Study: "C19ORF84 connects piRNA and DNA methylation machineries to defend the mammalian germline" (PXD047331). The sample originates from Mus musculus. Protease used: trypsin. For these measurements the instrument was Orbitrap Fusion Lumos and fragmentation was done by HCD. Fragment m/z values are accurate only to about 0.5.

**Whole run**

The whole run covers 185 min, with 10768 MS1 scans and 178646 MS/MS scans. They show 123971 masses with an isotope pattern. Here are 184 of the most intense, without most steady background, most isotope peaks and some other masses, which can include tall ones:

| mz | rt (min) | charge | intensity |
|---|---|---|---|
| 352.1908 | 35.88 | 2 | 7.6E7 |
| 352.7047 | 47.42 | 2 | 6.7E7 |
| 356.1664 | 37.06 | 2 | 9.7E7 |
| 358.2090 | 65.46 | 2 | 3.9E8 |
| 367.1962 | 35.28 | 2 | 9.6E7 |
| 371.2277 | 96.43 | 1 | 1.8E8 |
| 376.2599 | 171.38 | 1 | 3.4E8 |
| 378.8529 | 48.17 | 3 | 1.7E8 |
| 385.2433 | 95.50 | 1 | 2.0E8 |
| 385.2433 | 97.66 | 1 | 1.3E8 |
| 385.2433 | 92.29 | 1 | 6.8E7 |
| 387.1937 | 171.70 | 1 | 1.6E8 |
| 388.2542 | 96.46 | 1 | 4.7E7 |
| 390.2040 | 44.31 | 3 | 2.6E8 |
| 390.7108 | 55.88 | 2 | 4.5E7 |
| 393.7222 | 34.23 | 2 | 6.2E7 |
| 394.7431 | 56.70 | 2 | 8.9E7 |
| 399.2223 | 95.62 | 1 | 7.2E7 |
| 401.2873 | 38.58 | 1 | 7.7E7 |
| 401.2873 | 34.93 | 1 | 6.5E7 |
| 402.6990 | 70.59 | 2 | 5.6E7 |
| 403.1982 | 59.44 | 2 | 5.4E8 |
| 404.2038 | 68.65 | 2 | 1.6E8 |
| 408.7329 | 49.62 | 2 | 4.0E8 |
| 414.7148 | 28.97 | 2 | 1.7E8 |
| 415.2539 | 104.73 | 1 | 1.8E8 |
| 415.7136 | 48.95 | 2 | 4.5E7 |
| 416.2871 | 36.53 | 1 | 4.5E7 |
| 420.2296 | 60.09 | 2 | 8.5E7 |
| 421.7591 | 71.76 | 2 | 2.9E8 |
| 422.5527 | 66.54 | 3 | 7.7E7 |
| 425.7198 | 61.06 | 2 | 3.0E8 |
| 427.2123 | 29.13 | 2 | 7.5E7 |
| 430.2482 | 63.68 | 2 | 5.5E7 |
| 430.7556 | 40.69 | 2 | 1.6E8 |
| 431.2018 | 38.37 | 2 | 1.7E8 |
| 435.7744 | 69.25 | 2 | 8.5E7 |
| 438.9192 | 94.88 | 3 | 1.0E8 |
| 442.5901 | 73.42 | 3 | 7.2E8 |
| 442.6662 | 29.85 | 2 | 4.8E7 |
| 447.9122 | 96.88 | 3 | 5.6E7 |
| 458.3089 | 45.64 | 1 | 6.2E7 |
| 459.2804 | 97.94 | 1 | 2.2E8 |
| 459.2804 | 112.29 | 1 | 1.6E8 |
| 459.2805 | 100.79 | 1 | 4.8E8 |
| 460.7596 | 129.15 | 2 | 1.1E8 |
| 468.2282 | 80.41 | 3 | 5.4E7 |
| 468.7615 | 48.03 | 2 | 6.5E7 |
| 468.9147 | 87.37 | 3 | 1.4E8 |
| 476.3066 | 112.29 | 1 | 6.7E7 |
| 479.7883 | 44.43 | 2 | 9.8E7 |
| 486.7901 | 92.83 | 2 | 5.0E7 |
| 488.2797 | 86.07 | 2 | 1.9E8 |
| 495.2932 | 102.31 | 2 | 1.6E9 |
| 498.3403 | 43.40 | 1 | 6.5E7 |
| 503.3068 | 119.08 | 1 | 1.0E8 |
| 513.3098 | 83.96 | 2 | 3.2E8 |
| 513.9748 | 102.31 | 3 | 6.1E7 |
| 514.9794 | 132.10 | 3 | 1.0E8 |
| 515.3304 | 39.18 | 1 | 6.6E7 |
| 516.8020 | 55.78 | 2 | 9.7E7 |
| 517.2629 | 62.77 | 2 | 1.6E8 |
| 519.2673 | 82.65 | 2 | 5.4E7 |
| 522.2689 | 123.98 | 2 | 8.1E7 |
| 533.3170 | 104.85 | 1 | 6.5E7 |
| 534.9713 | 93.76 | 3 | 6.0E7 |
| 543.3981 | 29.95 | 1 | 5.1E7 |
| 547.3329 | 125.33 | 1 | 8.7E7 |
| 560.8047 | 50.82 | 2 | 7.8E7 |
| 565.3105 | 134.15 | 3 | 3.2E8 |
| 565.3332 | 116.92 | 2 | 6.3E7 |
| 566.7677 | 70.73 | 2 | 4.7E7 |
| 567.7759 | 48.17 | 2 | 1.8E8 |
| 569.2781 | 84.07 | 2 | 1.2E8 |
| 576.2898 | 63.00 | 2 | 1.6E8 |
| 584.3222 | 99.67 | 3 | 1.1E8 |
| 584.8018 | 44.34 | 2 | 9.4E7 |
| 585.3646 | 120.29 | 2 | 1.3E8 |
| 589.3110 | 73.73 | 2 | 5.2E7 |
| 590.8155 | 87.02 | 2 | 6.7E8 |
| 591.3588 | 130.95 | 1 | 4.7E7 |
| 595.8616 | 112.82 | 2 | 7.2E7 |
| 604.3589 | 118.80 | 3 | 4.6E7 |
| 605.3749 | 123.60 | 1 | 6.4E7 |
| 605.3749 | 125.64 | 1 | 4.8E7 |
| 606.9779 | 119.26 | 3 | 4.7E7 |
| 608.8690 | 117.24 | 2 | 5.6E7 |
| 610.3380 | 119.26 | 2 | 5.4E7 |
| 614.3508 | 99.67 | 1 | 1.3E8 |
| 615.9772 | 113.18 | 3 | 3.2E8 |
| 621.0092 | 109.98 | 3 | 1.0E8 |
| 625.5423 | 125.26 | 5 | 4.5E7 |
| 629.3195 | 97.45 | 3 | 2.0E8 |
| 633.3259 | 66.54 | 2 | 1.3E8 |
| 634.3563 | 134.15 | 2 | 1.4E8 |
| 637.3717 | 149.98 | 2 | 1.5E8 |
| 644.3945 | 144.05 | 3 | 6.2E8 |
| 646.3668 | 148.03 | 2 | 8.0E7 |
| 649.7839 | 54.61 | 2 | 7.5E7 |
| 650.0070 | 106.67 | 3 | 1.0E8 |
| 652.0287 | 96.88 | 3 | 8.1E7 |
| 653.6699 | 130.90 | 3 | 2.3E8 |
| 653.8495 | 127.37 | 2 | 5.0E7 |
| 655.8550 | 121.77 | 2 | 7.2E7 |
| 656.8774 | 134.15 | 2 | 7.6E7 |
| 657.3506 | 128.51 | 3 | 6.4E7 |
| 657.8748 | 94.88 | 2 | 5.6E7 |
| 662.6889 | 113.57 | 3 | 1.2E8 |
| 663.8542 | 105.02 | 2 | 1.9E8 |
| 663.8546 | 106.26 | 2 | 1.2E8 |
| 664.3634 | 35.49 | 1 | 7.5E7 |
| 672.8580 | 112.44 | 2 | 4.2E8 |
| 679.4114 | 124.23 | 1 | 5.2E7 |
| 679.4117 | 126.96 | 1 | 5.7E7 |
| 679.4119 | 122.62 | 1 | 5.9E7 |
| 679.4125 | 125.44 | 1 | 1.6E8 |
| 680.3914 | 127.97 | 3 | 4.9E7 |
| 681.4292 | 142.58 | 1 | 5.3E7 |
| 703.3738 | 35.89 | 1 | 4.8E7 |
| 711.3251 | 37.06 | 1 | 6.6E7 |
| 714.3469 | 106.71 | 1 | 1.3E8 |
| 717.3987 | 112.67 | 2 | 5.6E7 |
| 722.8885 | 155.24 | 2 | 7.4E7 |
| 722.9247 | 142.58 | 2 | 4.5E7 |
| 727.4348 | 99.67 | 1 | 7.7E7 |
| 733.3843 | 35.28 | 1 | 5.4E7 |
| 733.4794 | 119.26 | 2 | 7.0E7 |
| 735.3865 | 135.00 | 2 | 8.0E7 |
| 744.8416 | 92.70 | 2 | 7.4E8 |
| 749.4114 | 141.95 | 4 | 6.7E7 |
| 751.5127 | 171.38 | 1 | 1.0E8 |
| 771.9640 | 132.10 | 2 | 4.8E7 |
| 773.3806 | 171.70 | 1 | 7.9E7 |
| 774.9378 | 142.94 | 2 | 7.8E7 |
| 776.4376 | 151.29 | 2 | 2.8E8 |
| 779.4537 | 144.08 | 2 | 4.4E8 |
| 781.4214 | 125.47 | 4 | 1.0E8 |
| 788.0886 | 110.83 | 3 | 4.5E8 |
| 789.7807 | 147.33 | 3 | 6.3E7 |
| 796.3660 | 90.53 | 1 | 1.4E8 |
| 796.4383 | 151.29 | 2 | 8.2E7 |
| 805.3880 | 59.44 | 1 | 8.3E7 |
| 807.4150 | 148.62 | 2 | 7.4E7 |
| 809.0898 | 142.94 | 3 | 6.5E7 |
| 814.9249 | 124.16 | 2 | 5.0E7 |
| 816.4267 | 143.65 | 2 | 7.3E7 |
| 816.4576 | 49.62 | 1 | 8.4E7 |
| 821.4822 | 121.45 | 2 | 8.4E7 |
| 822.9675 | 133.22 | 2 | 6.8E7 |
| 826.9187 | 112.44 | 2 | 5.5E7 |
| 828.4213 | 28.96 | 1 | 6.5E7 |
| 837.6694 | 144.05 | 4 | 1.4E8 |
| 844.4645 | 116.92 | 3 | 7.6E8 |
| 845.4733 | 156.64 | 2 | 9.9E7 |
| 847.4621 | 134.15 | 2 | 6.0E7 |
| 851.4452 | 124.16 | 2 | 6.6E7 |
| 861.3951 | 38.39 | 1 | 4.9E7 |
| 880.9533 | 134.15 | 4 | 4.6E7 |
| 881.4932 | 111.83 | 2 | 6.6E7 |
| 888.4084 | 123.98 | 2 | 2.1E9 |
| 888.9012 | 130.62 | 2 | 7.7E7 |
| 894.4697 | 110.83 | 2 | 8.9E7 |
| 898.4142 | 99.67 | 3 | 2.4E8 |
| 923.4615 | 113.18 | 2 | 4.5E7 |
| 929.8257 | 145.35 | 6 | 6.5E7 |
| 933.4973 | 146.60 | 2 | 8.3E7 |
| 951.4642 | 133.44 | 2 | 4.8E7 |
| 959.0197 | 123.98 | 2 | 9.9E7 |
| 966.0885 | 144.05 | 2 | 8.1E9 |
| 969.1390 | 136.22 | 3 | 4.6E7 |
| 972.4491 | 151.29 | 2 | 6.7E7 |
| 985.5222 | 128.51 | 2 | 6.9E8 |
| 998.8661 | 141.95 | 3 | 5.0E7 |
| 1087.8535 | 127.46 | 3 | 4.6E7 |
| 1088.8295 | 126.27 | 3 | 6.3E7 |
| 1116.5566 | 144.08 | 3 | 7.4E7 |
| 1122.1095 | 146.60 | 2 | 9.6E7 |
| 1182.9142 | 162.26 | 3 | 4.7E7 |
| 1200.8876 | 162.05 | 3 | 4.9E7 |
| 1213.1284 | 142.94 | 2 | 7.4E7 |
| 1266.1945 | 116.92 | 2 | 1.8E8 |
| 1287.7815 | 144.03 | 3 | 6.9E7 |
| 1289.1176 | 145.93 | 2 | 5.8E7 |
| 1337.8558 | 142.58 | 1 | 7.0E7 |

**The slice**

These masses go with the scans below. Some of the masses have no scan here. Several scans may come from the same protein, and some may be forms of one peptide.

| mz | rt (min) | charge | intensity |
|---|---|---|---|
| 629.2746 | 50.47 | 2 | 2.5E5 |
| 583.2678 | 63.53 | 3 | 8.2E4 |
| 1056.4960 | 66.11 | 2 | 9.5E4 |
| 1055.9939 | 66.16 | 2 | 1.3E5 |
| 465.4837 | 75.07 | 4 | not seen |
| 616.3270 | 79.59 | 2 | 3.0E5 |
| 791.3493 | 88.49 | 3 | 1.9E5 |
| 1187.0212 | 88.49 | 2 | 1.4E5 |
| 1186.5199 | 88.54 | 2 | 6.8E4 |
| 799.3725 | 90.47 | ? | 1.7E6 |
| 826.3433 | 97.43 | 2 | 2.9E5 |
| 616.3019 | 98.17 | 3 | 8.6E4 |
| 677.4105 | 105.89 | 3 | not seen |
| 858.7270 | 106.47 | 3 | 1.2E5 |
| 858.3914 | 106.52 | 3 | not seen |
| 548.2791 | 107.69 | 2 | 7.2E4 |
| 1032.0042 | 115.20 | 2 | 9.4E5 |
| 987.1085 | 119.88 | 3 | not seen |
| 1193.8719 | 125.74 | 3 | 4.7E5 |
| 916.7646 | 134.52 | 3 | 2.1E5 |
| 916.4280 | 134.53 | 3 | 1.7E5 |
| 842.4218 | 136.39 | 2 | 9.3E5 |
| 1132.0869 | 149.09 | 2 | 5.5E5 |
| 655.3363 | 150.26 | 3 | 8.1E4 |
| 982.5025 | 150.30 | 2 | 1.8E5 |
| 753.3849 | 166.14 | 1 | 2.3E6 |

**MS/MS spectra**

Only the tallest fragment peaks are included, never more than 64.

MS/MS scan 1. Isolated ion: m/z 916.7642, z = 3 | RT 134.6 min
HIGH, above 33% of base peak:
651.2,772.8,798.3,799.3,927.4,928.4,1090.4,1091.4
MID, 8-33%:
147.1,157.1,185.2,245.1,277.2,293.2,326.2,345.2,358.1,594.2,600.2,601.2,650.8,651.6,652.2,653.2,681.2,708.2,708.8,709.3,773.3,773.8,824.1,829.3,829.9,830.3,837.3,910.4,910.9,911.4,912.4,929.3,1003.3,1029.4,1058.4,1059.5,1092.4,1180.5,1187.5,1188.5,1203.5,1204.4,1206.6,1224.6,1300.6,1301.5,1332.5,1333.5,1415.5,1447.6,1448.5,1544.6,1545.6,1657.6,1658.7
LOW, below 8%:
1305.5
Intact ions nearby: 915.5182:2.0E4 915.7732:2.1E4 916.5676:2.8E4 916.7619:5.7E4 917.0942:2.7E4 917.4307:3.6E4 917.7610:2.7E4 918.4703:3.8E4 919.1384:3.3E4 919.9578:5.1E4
Peptide call: ALC(cam)VRPDVM(ox)ELDELYEFPEYSR isolated at M+1 (0.98)
Protein: Lysine-specific histone demethylase 1B (Kdm1b, Q8CIG3)
Annotation: y_5 651.2, y_5^2+ 326.2, y_6 +F 798.3, y_7 +E 927.4, y_8 +Y 1090.4, y_9 +L 1203.5, y_10 +E 1332.5, y_11 +D 1447.6, b_2 +AL 185.2, b_3 +C(cam) 345.2, b_5 +VR 600.2, b_9 1058.4, b_10 +E 1187.5, b_10^2+ 594.2, b_11 +L 1300.6, b_11^2+ 650.8, b_12 +D 1415.5, b_12^2+ 708.2, b_13 +E 1544.6, b_13^2+ 772.8, b_14^2+ +L 829.3, b_15^2+ +Y 910.9, y_2-NH3 245.1, a_2 or y_1-H2O 157.1, b_5 13C 601.2, y_6 13C 799.3, y_7 13C 928.4, y_8 13C 1091.4, b_10 13C 1188.5, y_9 13C 1204.4, y_10 13C 1333.5, y_11 13C 1448.5, b_13 13C 1545.6

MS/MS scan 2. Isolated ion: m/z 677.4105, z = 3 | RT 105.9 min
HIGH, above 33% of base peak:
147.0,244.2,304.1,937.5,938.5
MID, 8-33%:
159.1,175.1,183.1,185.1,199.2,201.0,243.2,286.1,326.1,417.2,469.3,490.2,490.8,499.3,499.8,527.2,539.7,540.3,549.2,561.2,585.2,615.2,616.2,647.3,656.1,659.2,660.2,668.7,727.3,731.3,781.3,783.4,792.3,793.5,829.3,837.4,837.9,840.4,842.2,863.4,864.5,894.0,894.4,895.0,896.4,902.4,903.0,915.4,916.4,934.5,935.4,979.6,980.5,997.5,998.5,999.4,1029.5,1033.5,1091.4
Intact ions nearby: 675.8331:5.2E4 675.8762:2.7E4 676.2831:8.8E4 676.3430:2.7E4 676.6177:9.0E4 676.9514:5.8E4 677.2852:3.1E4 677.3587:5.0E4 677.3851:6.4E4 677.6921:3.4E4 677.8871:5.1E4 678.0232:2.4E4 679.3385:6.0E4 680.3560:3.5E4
Peptide call: KGLINTGVLTVAAGQHLLPK (0.99)
Protein: Lysine-specific histone demethylase 1B (Kdm1b, Q8CIG3)
Annotation: y_1 +K 147.0, y_2 +P 244.2, y_5^2+ +HLL 304.1, y_7 +GQ 792.3, y_8 +A 863.4, y_9 +A 934.5, y_10 +V 1033.5, b_8 783.4, b_9 +L 896.4, b_10 +T 997.5, b_10^2+ 499.8, b_17^2+ 837.9, b_18^2+ +L 894.4, b_10-H2O 979.6, b_10-H2O^2+ 490.2, y_9 13C 935.4, b_10-H2O 13C 980.5

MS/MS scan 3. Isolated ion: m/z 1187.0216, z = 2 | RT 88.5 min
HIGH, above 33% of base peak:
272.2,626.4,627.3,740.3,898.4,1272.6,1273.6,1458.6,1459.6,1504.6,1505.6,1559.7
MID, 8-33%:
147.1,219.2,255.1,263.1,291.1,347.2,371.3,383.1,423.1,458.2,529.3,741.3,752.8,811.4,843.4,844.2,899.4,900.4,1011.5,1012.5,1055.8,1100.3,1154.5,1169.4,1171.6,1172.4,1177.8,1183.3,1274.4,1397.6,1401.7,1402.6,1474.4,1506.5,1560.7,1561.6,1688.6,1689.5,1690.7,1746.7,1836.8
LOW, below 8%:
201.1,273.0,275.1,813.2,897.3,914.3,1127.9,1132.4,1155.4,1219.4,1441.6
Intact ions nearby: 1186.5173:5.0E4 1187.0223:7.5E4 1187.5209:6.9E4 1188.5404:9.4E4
Peptide call: VYC(cam)NM(ox)ETGETC(cam)ISANPASVPR isolated at M+1 (0.99)
Protein: Collagen alpha-2(V) chain (Col5a2, Q3U962)
Annotation: y_2 +PR 272.2, y_3 +V 371.3, y_4 +S 458.2, y_5 +A 529.3, y_6 +P 626.4, y_7 +N 740.3, y_8 +A 811.4, y_9 +S 898.4, y_10 +I 1011.5, y_11 +C(cam) 1171.6, y_12 +T 1272.6, y_13 +E 1401.7, y_14 +G 1458.6, y_15 +T 1559.7, y_16 +E 1688.6, b_2 +VY 263.1, b_3 +C(cam) 423.1, b_6 +NM(ox)E 813.2, b_7 +T 914.3, b_9 +GE 1100.3, b_12 +TC(cam)I 1474.4, b_13 +S 1561.6, b_15 +AN 1746.7, y_2-NH3 255.1, y_11-NH3 1154.5, y_14-NH3 1441.6, y_20-H2O^2+ 1127.9, b_7-NH3 897.3, b_10-H2O 1183.3, prec-H2O^2+ 1177.8, y_6 13C 627.3, y_7 13C 741.3, y_9 13C 899.4, y_11-NH3 13C 1155.4, y_11 13C 1172.4, y_12 13C 1273.6, y_13 13C 1402.6, y_14 13C 1459.6, y_15 13C 1560.7, y_16 13C 1689.5

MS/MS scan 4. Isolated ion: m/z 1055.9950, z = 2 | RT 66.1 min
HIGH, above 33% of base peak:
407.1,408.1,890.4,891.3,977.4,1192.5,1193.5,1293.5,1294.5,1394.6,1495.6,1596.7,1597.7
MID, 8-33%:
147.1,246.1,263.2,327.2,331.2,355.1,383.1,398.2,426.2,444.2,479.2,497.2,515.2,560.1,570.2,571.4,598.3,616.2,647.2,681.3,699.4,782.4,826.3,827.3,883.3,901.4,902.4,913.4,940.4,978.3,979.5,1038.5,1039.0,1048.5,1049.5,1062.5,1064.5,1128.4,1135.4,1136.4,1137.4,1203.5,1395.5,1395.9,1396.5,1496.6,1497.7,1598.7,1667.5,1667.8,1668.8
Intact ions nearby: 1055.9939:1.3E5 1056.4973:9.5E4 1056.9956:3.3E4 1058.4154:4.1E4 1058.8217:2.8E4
Peptide call: ATVTAATTTTGSASPGEM(ox)EPSK (0.99)
Protein: Lysine-specific histone demethylase 1B (Kdm1b, Q8CIG3)
Annotation: y_1 +K 147.1, y_3 +PS 331.2, y_8 890.4, y_9 +S 977.4, y_10 +A 1048.5, y_11 +S 1135.4, y_12 +G 1192.5, y_13 +T 1293.5, y_13^2+ 647.2, y_14 +T 1394.6, y_15 +T 1495.6, y_16 +T 1596.7, y_17 +A 1667.8, b_5 444.2, b_6 +A 515.2, b_7 +T 616.2, b_4-H2O 355.1, b_5-H2O 426.2, b_6-H2O 497.2, b_7-H2O 598.3, b_8-H2O 699.4, b_10-H2O 901.4, b_14-H2O 1203.5, y_8 13C 891.3, b_10-H2O 13C 902.4, y_9 13C 978.3, y_10 13C 1049.5, y_11 13C 1136.4, y_12 13C 1193.5, y_13 13C 1294.5, y_14 13C 1395.5, y_15 13C 1496.6, y_16 13C 1597.7, y_17 13C 1668.8

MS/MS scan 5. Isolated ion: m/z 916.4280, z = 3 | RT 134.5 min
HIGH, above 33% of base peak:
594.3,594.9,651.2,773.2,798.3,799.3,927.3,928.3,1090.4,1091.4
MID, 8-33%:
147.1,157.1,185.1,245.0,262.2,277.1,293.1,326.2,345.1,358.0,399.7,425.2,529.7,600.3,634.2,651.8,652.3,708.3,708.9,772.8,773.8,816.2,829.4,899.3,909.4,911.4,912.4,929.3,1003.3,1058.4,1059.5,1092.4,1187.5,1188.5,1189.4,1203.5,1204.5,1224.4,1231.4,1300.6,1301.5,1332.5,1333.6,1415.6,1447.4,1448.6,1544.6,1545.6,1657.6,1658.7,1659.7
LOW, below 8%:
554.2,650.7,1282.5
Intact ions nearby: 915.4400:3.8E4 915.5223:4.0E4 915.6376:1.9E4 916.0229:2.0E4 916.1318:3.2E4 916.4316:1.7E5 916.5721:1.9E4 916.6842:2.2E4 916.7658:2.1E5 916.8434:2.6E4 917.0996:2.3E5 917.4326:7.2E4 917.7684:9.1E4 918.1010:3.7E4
Peptide call: ALC(cam)VRPDVM(ox)ELDELYEFPEYSR (0.99)
Protein: Lysine-specific histone demethylase 1B (Kdm1b, Q8CIG3)
Annotation: y_2 +SR 262.2, y_3 +Y 425.2, y_4 +E 554.2, y_5 +P 651.2, y_5^2+ 326.2, y_6 +F 798.3, y_6^2+ 399.7, y_7 +E 927.3, y_8 +Y 1090.4, y_9 +L 1203.5, y_10 +E 1332.5, y_11 +D 1447.4, b_2 +AL 185.1, b_3 +C(cam) 345.1, b_5 +VR 600.3, b_8 +PDV 911.4, b_9 +M(ox) 1058.4, b_9^2+ 529.7, b_10 +E 1187.5, b_10^2+ 594.3, b_11 +L 1300.6, b_11^2+ 650.7, b_12 +D 1415.6, b_12^2+ 708.3, b_13 +E 1544.6, b_13^2+ 773.2, b_14 +L 1657.6, b_14^2+ 829.4, y_2-NH3 245.0, y_5-NH3 634.2, y_7-H2O 909.4, a_2 157.1, y_6 13C 799.3, b_8 13C 912.4, y_7 13C 928.3, b_9 13C 1059.5, y_8 13C 1091.4, b_10 13C 1188.5, y_9 13C 1204.5, b_11 13C 1301.5, y_11 13C 1448.6, b_13 13C 1545.6, b_14 13C 1658.7

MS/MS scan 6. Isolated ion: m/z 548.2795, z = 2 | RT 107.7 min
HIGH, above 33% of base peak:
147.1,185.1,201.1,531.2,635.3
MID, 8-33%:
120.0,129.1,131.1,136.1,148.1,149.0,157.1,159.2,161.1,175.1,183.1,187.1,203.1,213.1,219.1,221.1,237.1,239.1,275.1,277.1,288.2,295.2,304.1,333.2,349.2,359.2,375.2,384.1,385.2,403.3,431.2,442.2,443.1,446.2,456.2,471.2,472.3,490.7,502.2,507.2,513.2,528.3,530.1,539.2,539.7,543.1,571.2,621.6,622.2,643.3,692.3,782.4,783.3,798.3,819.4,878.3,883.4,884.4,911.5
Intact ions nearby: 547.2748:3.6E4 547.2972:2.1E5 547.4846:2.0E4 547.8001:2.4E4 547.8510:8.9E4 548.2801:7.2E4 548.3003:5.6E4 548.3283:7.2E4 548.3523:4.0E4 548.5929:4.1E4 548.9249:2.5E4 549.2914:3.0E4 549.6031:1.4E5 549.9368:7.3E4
Peptide call: DPTM(ox)YLALR (0.99)
Protein: Lysine-specific histone demethylase 1B (Kdm1b, Q8CIG3)
Annotation: y_1 +R 175.1, y_2 +L 288.2, y_3 +A 359.2, y_4 +L 472.3, y_5 +Y 635.3, y_6 +M(ox) 782.4, y_7 +T 883.4, y_7^2+ 442.2, b_2 +DP 213.1, b_4-H2O 443.1, a_2 185.1, prec-H2O^2+ 539.2, imm. Y 136.1, y_6 13C 783.3

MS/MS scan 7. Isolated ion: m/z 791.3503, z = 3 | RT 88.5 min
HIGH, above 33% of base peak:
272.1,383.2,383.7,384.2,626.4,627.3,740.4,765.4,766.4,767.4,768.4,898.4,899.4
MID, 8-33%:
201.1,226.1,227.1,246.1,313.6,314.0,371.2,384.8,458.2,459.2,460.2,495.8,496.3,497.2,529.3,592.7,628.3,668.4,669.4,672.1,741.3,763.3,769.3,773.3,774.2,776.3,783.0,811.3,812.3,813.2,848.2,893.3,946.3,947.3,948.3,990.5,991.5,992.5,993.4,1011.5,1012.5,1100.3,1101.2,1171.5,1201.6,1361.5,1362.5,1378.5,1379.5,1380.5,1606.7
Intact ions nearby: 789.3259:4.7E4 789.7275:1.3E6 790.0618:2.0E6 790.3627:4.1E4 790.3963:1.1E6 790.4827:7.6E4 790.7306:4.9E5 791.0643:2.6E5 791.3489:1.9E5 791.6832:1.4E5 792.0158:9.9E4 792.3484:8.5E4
Peptide call: VYC(cam)NM(ox)ETGETC(cam)ISANPASVPR (0.99)
Protein: Collagen alpha-2(V) chain (Col5a2, Q3U962)
Annotation: y_2 +PR 272.1, y_3 +V 371.2, y_4 +S 458.2, y_5 +A 529.3, y_6 +P 626.4, y_6^2+ 313.6, y_7 +N 740.4, y_8 +A 811.3, y_9 +S 898.4, y_10 +I 1011.5, y_11 +C(cam) 1171.5, b_9 1100.3, b_11 +TC(cam) 1361.5, b_18-H2O^2+ 992.5, y_4 13C 459.2, y_6 13C 627.3, y_7 13C 741.3, y_9 13C 899.4, y_10 13C 1012.5, b_9 13C 1101.2, b_11 13C 1362.5

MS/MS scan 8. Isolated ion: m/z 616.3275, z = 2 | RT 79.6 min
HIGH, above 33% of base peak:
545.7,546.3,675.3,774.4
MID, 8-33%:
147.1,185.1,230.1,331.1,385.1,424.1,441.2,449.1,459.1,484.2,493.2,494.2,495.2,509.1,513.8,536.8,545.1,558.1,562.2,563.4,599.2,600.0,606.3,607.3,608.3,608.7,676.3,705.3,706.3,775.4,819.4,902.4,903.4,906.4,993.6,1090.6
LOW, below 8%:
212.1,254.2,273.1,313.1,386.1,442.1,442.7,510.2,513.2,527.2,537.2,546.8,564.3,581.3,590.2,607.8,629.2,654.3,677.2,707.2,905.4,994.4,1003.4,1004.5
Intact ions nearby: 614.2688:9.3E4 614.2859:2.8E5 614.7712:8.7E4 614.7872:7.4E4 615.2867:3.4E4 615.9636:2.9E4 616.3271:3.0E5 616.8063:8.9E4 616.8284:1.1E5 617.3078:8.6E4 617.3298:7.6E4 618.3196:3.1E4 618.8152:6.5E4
Peptide call: AAPSSLVLGM(ox)NR (0.90)
Protein: Lysine-specific histone demethylase 1B (Kdm1b, Q8CIG3)
Annotation: y_4 493.2, y_5 +L 606.3, y_6 +V 705.3, y_8 +SL 905.4, y_10^2+ +PS 545.7, b_6 527.2, b_6-H2O 509.1, a_3 212.1, prec-H2O^2+ 607.3

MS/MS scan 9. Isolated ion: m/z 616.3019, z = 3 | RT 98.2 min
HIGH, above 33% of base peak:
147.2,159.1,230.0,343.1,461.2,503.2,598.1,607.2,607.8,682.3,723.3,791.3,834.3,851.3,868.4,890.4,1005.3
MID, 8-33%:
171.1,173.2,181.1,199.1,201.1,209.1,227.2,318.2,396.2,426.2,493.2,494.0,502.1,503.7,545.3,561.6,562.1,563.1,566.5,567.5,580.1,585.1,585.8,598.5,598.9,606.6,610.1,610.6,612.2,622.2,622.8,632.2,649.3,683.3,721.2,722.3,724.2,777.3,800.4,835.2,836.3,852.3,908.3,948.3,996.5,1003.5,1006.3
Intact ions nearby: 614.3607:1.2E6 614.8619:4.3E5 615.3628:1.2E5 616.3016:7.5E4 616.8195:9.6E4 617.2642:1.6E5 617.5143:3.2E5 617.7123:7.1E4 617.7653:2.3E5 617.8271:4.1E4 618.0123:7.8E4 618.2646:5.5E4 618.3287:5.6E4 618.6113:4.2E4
Peptide call: RPTVLDWQQTEC(cam)WK (0.99)
Protein: Transcription elongation factor, mitochondrial (Tefm, Q5SSK3)
Annotation: y_1 +K 147.2, y_3 +C(cam)W 493.2, y_4 +E 622.2, y_5 +T 723.3, y_6 +Q 851.3, b_5 567.5, b_6 +D 682.3, b_7 +W 868.4, b_8 +Q 996.5, prec-H2O^3+ 610.6, imm. W 159.1, b_6 13C 683.3, y_5 13C 724.2, y_6 13C 852.3

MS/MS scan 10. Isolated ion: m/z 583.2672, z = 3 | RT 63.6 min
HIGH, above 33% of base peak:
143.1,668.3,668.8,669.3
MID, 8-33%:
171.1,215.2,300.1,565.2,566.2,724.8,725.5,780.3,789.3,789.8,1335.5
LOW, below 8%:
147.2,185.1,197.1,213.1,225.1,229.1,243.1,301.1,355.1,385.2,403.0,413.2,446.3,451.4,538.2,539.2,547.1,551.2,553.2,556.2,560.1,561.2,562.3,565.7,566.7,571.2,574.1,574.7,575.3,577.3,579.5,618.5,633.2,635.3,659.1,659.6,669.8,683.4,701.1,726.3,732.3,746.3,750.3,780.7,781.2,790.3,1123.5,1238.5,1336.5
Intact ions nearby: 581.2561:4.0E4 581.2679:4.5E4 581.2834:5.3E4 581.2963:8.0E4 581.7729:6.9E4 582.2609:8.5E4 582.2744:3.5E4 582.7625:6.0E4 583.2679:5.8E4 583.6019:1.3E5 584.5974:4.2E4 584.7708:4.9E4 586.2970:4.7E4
Peptide call: AVEIPDEDEDGSSEKK (0.99)
Protein: Lysine-specific histone demethylase 1B (Kdm1b, Q8CIG3)
Annotation: y_1 +K 147.2, y_6 635.3, y_7 +D 750.3, y_10 +EDE 1123.5, y_10^2+ 562.3, y_11 +D 1238.5, y_12 +P 1335.5, y_12^2+ 668.3, y_13^2+ +I 724.8, y_14^2+ +E 789.8, b_2 +AV 171.1, b_3 +E 300.1, b_4 +I 413.2, y_7-H2O 732.3, y_14-H2O^2+ 780.3, a_2 143.1, y_12 13C 1336.5

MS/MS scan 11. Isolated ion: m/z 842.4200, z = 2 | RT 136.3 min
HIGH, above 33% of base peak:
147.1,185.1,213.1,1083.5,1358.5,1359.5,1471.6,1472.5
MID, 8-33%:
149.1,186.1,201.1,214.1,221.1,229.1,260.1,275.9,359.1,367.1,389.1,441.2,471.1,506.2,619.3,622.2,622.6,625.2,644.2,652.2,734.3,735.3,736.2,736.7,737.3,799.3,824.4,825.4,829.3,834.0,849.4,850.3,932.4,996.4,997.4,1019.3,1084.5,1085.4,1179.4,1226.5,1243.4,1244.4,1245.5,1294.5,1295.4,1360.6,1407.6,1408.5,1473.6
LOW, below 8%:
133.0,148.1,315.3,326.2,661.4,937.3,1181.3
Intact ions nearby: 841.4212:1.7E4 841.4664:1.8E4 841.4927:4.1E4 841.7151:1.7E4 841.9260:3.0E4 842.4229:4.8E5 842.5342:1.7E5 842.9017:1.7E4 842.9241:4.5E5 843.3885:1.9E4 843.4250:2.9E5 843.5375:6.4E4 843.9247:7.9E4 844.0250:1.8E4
Peptide call: LVIDC(cam)SFDDLM(ox)VLK (0.99)
Protein: tRNA methyltransferase 10 homolog A (Trmt10a, Q8C1Z8)
Annotation: y_1 +K 147.1, y_2 +L 260.1, y_3 +V 359.1, y_4 +M(ox) 506.2, y_5 +L 619.3, y_6 +D 734.3, y_7 +D 849.4, y_8 +F 996.4, y_9 +S 1083.5, y_10 +C(cam) 1243.4, y_10^2+ 622.2, y_11 +D 1358.5, y_12 +I 1471.6, b_2 +LV 213.1, b_3 +I 326.2, b_4 +D 441.2, y_10-NH3 1226.5, b_8-H2O 932.4, a_2 185.1, y_8 13C 997.4, y_9 13C 1084.5, y_10 13C 1244.4, y_11 13C 1359.5, y_12 13C 1472.5

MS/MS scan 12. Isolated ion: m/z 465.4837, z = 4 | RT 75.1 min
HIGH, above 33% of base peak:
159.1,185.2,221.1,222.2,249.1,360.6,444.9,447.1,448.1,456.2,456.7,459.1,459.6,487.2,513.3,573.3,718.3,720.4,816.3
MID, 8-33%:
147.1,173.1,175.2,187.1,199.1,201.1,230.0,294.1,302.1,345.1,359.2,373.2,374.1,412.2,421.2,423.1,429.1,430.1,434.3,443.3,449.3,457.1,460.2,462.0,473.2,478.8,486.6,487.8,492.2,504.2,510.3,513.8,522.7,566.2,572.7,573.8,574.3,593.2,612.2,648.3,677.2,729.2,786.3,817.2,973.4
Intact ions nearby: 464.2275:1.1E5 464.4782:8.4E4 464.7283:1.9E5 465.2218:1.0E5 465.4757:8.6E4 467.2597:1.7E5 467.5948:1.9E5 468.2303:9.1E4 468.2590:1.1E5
Peptide call: unidentified

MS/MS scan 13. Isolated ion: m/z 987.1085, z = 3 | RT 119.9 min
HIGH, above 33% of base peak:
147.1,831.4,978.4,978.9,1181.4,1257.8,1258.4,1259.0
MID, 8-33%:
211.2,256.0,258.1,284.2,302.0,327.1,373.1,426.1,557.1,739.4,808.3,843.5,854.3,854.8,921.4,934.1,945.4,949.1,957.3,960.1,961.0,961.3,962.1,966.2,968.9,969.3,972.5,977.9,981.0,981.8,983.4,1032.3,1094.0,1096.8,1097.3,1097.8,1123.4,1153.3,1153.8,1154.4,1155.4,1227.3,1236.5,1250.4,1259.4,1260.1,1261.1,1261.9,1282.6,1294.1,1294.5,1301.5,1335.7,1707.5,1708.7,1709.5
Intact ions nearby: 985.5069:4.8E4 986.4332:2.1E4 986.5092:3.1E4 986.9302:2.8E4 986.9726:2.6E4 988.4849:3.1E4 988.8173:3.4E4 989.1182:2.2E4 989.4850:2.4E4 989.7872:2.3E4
Peptide call: DSVAAPLLSAYYPDC(cam)VGM(ox)SPSC(cam)TSTHR isolated at M+1 (0.90)
Protein: Lysine-specific histone demethylase 1B (Kdm1b, Q8CIG3)
Annotation: y_8 945.4, y_9 +S 1032.3, y_11 +GM(ox) 1236.5, y_12 +V 1335.7, y_15 +PDC(cam) 1707.5, y_15^2+ 854.8, y_19^2+ 1096.8, y_20^2+ +L 1153.3, y_22^2+ +PL 1258.4, b_3 +DSV 302.0, b_4 +A 373.1, b_3-H2O 284.2, b_5-H2O 426.1, a_8 or y_13-H2O^2+ 739.4, prec-H2O^3+ 981.0

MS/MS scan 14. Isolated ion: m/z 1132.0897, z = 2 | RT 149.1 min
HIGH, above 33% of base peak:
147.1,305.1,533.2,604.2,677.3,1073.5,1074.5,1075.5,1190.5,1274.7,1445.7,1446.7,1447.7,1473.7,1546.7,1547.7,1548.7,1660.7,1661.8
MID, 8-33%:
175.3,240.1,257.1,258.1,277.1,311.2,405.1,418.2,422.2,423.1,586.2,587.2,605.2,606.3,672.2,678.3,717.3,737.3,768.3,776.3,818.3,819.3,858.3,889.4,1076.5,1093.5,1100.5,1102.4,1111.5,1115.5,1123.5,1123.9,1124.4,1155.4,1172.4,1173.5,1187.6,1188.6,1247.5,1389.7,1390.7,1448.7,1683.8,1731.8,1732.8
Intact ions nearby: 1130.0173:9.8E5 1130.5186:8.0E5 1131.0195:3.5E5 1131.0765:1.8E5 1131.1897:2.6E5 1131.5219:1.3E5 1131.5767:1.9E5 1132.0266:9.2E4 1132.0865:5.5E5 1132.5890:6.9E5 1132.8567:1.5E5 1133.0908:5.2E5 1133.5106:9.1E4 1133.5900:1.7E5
Peptide call: FEQQALTGDSLPSLVC(cam)VITGK (0.99)
Protein: Chitobiosyldiphosphodolichol beta-mannosyltransferase (Alg1, Q921Q3)
Annotation: y_1 +K 147.1, y_3 +TG 305.1, y_4 +I 418.2, y_6 +C(cam)V 677.3, y_7 +V 776.3, y_8 +L 889.4, y_10 +PS 1073.5, y_14 1445.7, y_15 +T 1546.7, b_2 +FE 277.1, b_3 +Q 405.1, b_4 +Q 533.2, b_5 +A 604.2, b_6 +L 717.3, b_7 +T 818.3, b_11 1190.5, b_5-H2O 586.2, b_8-NH3 858.3, b_11-H2O 1172.4, b_11-NH3 1173.5, b_5 13C 605.2, y_6 13C 678.3, b_7 13C 819.3

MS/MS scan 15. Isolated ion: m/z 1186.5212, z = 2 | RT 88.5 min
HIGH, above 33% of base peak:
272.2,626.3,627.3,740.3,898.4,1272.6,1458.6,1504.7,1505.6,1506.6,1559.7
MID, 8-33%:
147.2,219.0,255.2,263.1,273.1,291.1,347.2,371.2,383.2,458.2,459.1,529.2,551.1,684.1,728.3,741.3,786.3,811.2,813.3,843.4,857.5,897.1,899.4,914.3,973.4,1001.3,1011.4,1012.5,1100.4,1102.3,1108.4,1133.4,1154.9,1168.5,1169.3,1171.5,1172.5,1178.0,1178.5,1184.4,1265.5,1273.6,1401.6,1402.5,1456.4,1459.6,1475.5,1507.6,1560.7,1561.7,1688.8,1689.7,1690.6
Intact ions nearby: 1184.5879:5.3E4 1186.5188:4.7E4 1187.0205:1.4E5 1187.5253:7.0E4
The same neutral mass as scan 7, in a different charge state and at about the same time. The peaks in common include that scan's y_4, y_5, y_6, y_7, y_8, y_9, y_10 and y_11.
Peptide call: VYC(cam)NM(ox)ETGETC(cam)ISANPASVPR (0.99)
Protein: Collagen alpha-2(V) chain (Col5a2, Q3U962)
Annotation: y_2 +PR 272.2, y_3 +V 371.2, y_4 +S 458.2, y_5 +A 529.2, y_6 +P 626.3, y_7 +N 740.3, y_8 +A 811.2, y_9 +S 898.4, y_10 +I 1011.4, y_11 +C(cam) 1171.5, y_12 +T 1272.6, y_13 +E 1401.6, y_14 +G 1458.6, y_15 +T 1559.7, y_16 +E 1688.8, b_2 +VY 263.1, b_5 +C(cam)NM(ox) 684.1, b_6 +E 813.3, b_7 +T 914.3, b_9 +GE 1100.4, y_2-NH3 255.2, b_7-NH3 897.1, b_10-NH3 1184.4, b_12-H2O 1456.4, y_4 13C 459.1, y_6 13C 627.3, y_7 13C 741.3, y_9 13C 899.4, y_10 13C 1012.5, y_11 13C 1172.5, y_12 13C 1273.6, y_13 13C 1402.5, y_14 13C 1459.6, y_15 13C 1560.7, y_16 13C 1689.7

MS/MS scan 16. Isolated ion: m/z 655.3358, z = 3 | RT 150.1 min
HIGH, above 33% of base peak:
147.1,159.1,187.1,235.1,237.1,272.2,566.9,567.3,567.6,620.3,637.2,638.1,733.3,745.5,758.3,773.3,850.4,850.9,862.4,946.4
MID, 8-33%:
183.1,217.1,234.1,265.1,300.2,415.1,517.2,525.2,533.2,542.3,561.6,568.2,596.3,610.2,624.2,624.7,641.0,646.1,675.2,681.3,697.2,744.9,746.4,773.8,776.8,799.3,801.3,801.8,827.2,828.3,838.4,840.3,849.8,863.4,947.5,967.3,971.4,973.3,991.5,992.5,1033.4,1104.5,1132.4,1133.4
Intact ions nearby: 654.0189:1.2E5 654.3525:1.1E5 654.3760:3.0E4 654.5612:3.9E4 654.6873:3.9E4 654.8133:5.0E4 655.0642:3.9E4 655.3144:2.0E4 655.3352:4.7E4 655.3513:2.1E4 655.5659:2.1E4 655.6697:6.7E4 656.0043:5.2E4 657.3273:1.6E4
Peptide call: TYPTSFYLEEISSVISK (0.99)
Protein: Transcription elongation factor, mitochondrial (Tefm, Q5SSK3)
Annotation: y_1 +K 147.1, y_2 +S 234.1, y_5 +SVI 533.2, y_6 +S 620.3, y_7 +I 733.3, y_8 +E 862.4, y_9 +E 991.5, y_10 +L 1104.5, y_14^2+ 801.8, y_15^2+ +P 850.4, b_2 +TY 265.1, b_6 697.2, b_8 +YL 973.3, a_2 237.1, y_8 13C 863.4, y_9 13C 992.5

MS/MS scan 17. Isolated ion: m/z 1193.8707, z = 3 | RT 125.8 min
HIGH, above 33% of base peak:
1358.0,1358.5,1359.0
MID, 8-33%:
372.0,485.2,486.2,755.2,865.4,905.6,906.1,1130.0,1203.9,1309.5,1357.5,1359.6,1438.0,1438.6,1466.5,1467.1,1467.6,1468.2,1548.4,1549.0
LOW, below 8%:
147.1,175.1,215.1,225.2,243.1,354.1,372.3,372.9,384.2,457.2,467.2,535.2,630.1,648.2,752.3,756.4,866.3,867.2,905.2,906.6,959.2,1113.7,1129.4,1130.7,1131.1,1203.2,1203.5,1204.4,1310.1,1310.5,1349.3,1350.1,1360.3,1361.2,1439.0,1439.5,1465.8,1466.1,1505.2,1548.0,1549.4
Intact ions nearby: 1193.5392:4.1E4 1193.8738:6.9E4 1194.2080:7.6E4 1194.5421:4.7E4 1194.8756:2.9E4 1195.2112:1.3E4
Peptide call: no peptide assigned

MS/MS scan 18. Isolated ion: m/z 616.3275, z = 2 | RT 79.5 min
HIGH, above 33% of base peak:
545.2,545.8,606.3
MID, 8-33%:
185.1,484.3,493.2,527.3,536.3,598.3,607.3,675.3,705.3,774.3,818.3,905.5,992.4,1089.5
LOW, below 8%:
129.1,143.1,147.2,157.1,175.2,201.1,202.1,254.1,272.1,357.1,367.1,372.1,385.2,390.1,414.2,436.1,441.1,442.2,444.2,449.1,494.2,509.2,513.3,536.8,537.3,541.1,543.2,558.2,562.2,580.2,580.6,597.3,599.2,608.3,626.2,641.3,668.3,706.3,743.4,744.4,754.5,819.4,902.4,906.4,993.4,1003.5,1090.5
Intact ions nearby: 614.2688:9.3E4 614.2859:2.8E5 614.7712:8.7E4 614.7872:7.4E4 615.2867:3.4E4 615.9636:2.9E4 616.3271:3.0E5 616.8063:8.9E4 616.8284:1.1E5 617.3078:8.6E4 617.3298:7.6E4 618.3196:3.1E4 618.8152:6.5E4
The same precursor as scan 8 and at about the same time. Recurring here: that scan's b_6, y_4, y_5, y_6, y_8 and y_10^2+.
Peptide call: AAPSSLVLGM(ox)NR (0.99)
Protein: Lysine-specific histone demethylase 1B (Kdm1b, Q8CIG3)
Annotation: y_1 +R 175.2, y_3 +M(ox)N 436.1, y_4 +G 493.2, y_5 +L 606.3, y_6 +V 705.3, y_7 +L 818.3, y_8 +S 905.5, y_9 +S 992.4, y_10 +P 1089.5, y_10^2+ 545.2, b_2 +AA 143.1, b_5 +PSS 414.2, b_6 +L 527.3, y_1-H2O 157.1, y_2-NH3 272.1, y_10-H2O^2+ 536.3, b_6-H2O 509.2, a_7 598.3, y_4 13C 494.2, y_6 13C 706.3, y_7 13C 819.4, y_8 13C 906.4, y_9 13C 993.4, y_10 13C 1090.5

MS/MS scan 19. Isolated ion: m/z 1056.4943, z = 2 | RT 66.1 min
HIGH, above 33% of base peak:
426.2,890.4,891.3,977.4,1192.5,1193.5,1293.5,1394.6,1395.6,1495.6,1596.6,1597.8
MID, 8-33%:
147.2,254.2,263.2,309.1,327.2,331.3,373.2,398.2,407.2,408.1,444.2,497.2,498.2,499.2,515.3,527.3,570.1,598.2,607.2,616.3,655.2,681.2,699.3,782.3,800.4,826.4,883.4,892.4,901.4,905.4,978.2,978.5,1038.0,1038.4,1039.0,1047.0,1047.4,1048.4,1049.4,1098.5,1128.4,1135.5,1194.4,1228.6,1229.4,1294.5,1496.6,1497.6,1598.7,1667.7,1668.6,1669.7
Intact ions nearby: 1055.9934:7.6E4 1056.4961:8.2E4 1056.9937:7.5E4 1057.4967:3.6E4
Peptide call: ATVTAATTTTGSASPGEM(ox)EPSK isolated at M+1 (0.98)
Protein: Lysine-specific histone demethylase 1B (Kdm1b, Q8CIG3)
Annotation: y_1 +K 147.2, y_3 +PS 331.3, y_5 +M(ox)E 607.2, y_8 +PGE 890.4, y_9 +S 977.4, y_10 +A 1048.4, y_11 +S 1135.5, y_12 +G 1192.5, y_13 +T 1293.5, y_14 +T 1394.6, y_15 +T 1495.6, y_16 +T 1596.6, y_17 +A 1667.7, b_4 373.2, b_5 +A 444.2, b_6 +A 515.3, b_7 +T 616.3, b_3-H2O 254.2, b_5-H2O 426.2, b_6-H2O 497.2, b_7-H2O 598.2, b_8-H2O 699.3, b_9-H2O 800.4, b_10-H2O 901.4, prec-H2O^2+ 1047.0, b_6-H2O 13C 498.2, y_8 13C 891.3, y_10 13C 1049.4, y_12 13C 1193.5, y_13 13C 1294.5, y_14 13C 1395.6, y_15 13C 1496.6, y_16 13C 1597.8, y_17 13C 1668.6

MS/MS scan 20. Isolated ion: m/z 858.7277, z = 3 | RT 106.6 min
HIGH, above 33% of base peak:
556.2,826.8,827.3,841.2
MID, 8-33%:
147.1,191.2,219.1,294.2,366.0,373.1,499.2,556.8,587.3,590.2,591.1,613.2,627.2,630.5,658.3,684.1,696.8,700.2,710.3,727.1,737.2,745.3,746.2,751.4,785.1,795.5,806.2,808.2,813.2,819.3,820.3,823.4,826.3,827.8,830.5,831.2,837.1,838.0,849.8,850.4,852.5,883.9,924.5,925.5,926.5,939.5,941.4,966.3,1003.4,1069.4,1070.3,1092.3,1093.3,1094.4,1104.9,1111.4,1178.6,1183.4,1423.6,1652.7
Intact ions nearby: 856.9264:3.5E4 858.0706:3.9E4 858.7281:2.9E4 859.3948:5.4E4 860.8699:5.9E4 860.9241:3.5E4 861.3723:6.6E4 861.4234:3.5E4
Peptide call: AFM(ox)ADQQLPYWVQC(cam)TKPEC(cam)GK isolated at M+1 (0.75)
Protein: Lysine-specific histone demethylase 1B (Kdm1b, Q8CIG3), if the peptide is right
Annotation: y_1 +K 147.1, y_5 590.2, y_7 +TK 819.3, y_11^2+ 696.8, y_13 +PY 1652.7, y_13^2+ 827.3, y_14^2+ +L 883.9, y_17^2+ +DQQ 1069.4, y_18^2+ +A 1104.9, b_2 +AF 219.1, b_3 +M(ox) 366.0, b_7 808.2, a_2 191.2, prec-H2O^3+ 852.5

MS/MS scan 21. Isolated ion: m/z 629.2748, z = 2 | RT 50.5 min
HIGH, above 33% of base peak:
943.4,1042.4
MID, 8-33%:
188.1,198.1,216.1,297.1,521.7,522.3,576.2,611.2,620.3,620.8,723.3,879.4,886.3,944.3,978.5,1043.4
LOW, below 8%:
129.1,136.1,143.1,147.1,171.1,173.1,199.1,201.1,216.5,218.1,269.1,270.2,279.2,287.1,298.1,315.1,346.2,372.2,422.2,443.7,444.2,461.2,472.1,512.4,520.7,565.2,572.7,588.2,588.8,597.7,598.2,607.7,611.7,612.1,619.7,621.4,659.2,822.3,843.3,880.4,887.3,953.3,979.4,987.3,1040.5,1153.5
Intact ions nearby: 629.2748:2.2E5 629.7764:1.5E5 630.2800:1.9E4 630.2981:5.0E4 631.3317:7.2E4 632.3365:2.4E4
Peptide call: NTVGYM(ox)DDQAK (0.99)
Protein: Collagen alpha-2(V) chain (Col5a2, Q3U962)
Annotation: y_1 +K 147.1, y_2 +A 218.1, y_3 +Q 346.2, y_4 +D 461.2, y_5 +D 576.2, y_6 +M(ox) 723.3, y_7 +Y 886.3, y_7^2+ 443.7, y_8 +G 943.4, y_8^2+ 472.1, y_9 +V 1042.4, y_9^2+ 521.7, b_2 +NT 216.1, b_3 +V 315.1, b_4 +G 372.2, b_9 1040.5, y_1-H2O 129.1, y_2-NH3 201.1, b_2-H2O 198.1, b_3-H2O 297.1, a_2 188.1, a_3 287.1, prec-H2O^2+ 620.3, imm. Y 136.1, y_7 13C 887.3, y_8 13C 944.3, y_9 13C 1043.4

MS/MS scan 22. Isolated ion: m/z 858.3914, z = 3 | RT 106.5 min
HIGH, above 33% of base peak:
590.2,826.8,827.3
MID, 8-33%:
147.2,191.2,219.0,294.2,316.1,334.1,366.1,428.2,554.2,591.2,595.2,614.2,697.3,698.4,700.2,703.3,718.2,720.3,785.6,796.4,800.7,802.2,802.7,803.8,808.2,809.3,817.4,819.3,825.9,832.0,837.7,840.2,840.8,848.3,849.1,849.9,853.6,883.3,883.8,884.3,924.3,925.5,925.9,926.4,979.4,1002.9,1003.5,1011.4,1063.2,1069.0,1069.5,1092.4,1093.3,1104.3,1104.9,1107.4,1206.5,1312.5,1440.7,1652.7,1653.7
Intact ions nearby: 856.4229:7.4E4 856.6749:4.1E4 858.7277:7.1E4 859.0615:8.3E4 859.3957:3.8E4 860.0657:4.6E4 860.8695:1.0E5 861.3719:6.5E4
Peptide call: AFM(ox)ADQQLPYWVQC(cam)TKPEC(cam)GK (0.99)
Protein: Lysine-specific histone demethylase 1B (Kdm1b, Q8CIG3)
Annotation: y_1 +K 147.2, y_5 590.2, y_6 +K 718.2, y_7 +T 819.3, y_8 +C(cam) 979.4, y_9 +Q 1107.4, y_9^2+ 554.2, y_10 +V 1206.5, y_11^2+ +W 697.3, y_13 +PY 1652.7, y_13^2+ 826.8, y_14^2+ +L 883.8, y_16^2+ +QQ 1011.4, y_17^2+ +D 1069.0, y_18^2+ +A 1104.9, y_19^3+ +M(ox) 785.6, b_2 +AF 219.0, b_3 +M(ox) 366.1, b_7 808.2, y_6-H2O 700.2, y_13 13C 1653.7

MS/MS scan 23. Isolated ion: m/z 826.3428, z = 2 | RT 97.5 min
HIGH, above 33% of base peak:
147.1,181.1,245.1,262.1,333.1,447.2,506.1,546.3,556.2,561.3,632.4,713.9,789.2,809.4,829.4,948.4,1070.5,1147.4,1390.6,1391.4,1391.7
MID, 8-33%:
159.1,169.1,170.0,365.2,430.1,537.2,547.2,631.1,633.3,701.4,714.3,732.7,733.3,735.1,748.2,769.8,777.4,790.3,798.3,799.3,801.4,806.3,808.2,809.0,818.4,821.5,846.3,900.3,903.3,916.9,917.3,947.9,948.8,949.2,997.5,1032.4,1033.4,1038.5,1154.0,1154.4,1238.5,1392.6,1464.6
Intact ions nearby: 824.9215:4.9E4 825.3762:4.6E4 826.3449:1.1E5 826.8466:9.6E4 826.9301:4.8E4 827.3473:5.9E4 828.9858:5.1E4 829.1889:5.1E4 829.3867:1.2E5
Peptide call: NM(ox)DENDQGWVNWK (0.99)
Protein: tRNA methyltransferase 10 homolog A (Trmt10a, Q8C1Z8)
Annotation: y_1 +K 147.1, y_2 +W 333.1, y_3 +N 447.2, y_4 +V 546.3, y_6 +GW 789.2, y_7 +Q 917.3, y_8 +D 1032.4, y_11 +DEN 1390.6, y_12^2+ +M(ox) 769.8, b_2 +NM(ox) 262.1, b_4 +DE 506.1, b_6 +ND 735.1, y_3-NH3 430.1, y_5-H2O 714.3, y_7-NH3 900.3, b_7-NH3 846.3, b_8-NH3 903.3, imm. W 159.1, y_4 13C 547.2, y_6 13C 790.3, y_11 13C 1391.4

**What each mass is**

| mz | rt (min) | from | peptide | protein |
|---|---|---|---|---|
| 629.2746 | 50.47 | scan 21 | NTVGYM(ox)DDQAK | Col5a2 |
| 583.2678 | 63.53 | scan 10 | AVEIPDEDEDGSSEKK | Kdm1b |
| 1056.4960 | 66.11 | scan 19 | ATVTAATTTTGSASPGEM(ox)EPSK isolated at M+1 | Kdm1b |
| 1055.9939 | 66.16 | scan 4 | ATVTAATTTTGSASPGEM(ox)EPSK | Kdm1b |
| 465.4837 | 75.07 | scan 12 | unassigned | - |
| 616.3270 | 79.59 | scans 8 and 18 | AAPSSLVLGM(ox)NR | Kdm1b |
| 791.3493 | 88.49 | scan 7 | VYC(cam)NM(ox)ETGETC(cam)ISANPASVPR | Col5a2 |
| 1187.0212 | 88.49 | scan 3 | VYC(cam)NM(ox)ETGETC(cam)ISANPASVPR isolated at M+1 | Col5a2 |
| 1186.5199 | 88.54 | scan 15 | VYC(cam)NM(ox)ETGETC(cam)ISANPASVPR | Col5a2 |
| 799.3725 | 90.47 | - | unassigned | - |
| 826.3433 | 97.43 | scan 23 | NM(ox)DENDQGWVNWK | Trmt10a |
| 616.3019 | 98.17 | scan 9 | RPTVLDWQQTEC(cam)WK | Tefm |
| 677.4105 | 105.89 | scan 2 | KGLINTGVLTVAAGQHLLPK | Kdm1b |
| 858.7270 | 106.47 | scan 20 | AFM(ox)ADQQLPYWVQC(cam)TKPEC(cam)GK isolated at M+1 (uncertain) | Kdm1b, if the peptide is right |
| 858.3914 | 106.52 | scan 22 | AFM(ox)ADQQLPYWVQC(cam)TKPEC(cam)GK | Kdm1b |
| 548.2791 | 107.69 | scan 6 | DPTM(ox)YLALR | Kdm1b |
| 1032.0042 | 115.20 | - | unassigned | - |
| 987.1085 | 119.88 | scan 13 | DSVAAPLLSAYYPDC(cam)VGM(ox)SPSC(cam)TSTHR isolated at M+1 | Kdm1b |
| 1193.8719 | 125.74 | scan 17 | unassigned | - |
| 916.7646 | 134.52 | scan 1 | ALC(cam)VRPDVM(ox)ELDELYEFPEYSR isolated at M+1 | Kdm1b |
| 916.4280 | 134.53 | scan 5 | ALC(cam)VRPDVM(ox)ELDELYEFPEYSR | Kdm1b |
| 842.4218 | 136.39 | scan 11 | LVIDC(cam)SFDDLM(ox)VLK | Trmt10a |
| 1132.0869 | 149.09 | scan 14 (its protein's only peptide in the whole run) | FEQQALTGDSLPSLVC(cam)VITGK | Alg1 (rests on one peptide) |
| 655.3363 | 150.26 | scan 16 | TYPTSFYLEEISSVISK | Tefm |
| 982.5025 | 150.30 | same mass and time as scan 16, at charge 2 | TYPTSFYLEEISSVISK | Tefm |
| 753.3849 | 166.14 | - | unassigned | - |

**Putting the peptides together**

- Scans 1, 2, 4, 5, 6, 8, 10, 13, 18, 19 and 22: 8 peptides of Lysine-specific histone demethylase 1B (Kdm1b, Q8CIG3). These scans cover residues 34-49, 129-149, 213-273, 287-317 and 365-384 of its 826 residues. Scan 20 may belong here too.
- Scans 3, 7, 15 and 21: 2 peptides of Collagen alpha-2(V) chain (Col5a2, Q3U962). These scans cover residues 1324-1344 and 1405-1415 of its 1497 residues.
- Scans 9 and 16: 2 peptides of Transcription elongation factor, mitochondrial (Tefm, Q5SSK3). These scans cover residues 190-203 and 208-224 of its 364 residues.
- Scans 11 and 23: 2 peptides of tRNA methyltransferase 10 homolog A (Trmt10a, Q8C1Z8). These scans cover residues 102-115 and 152-164 of its 328 residues.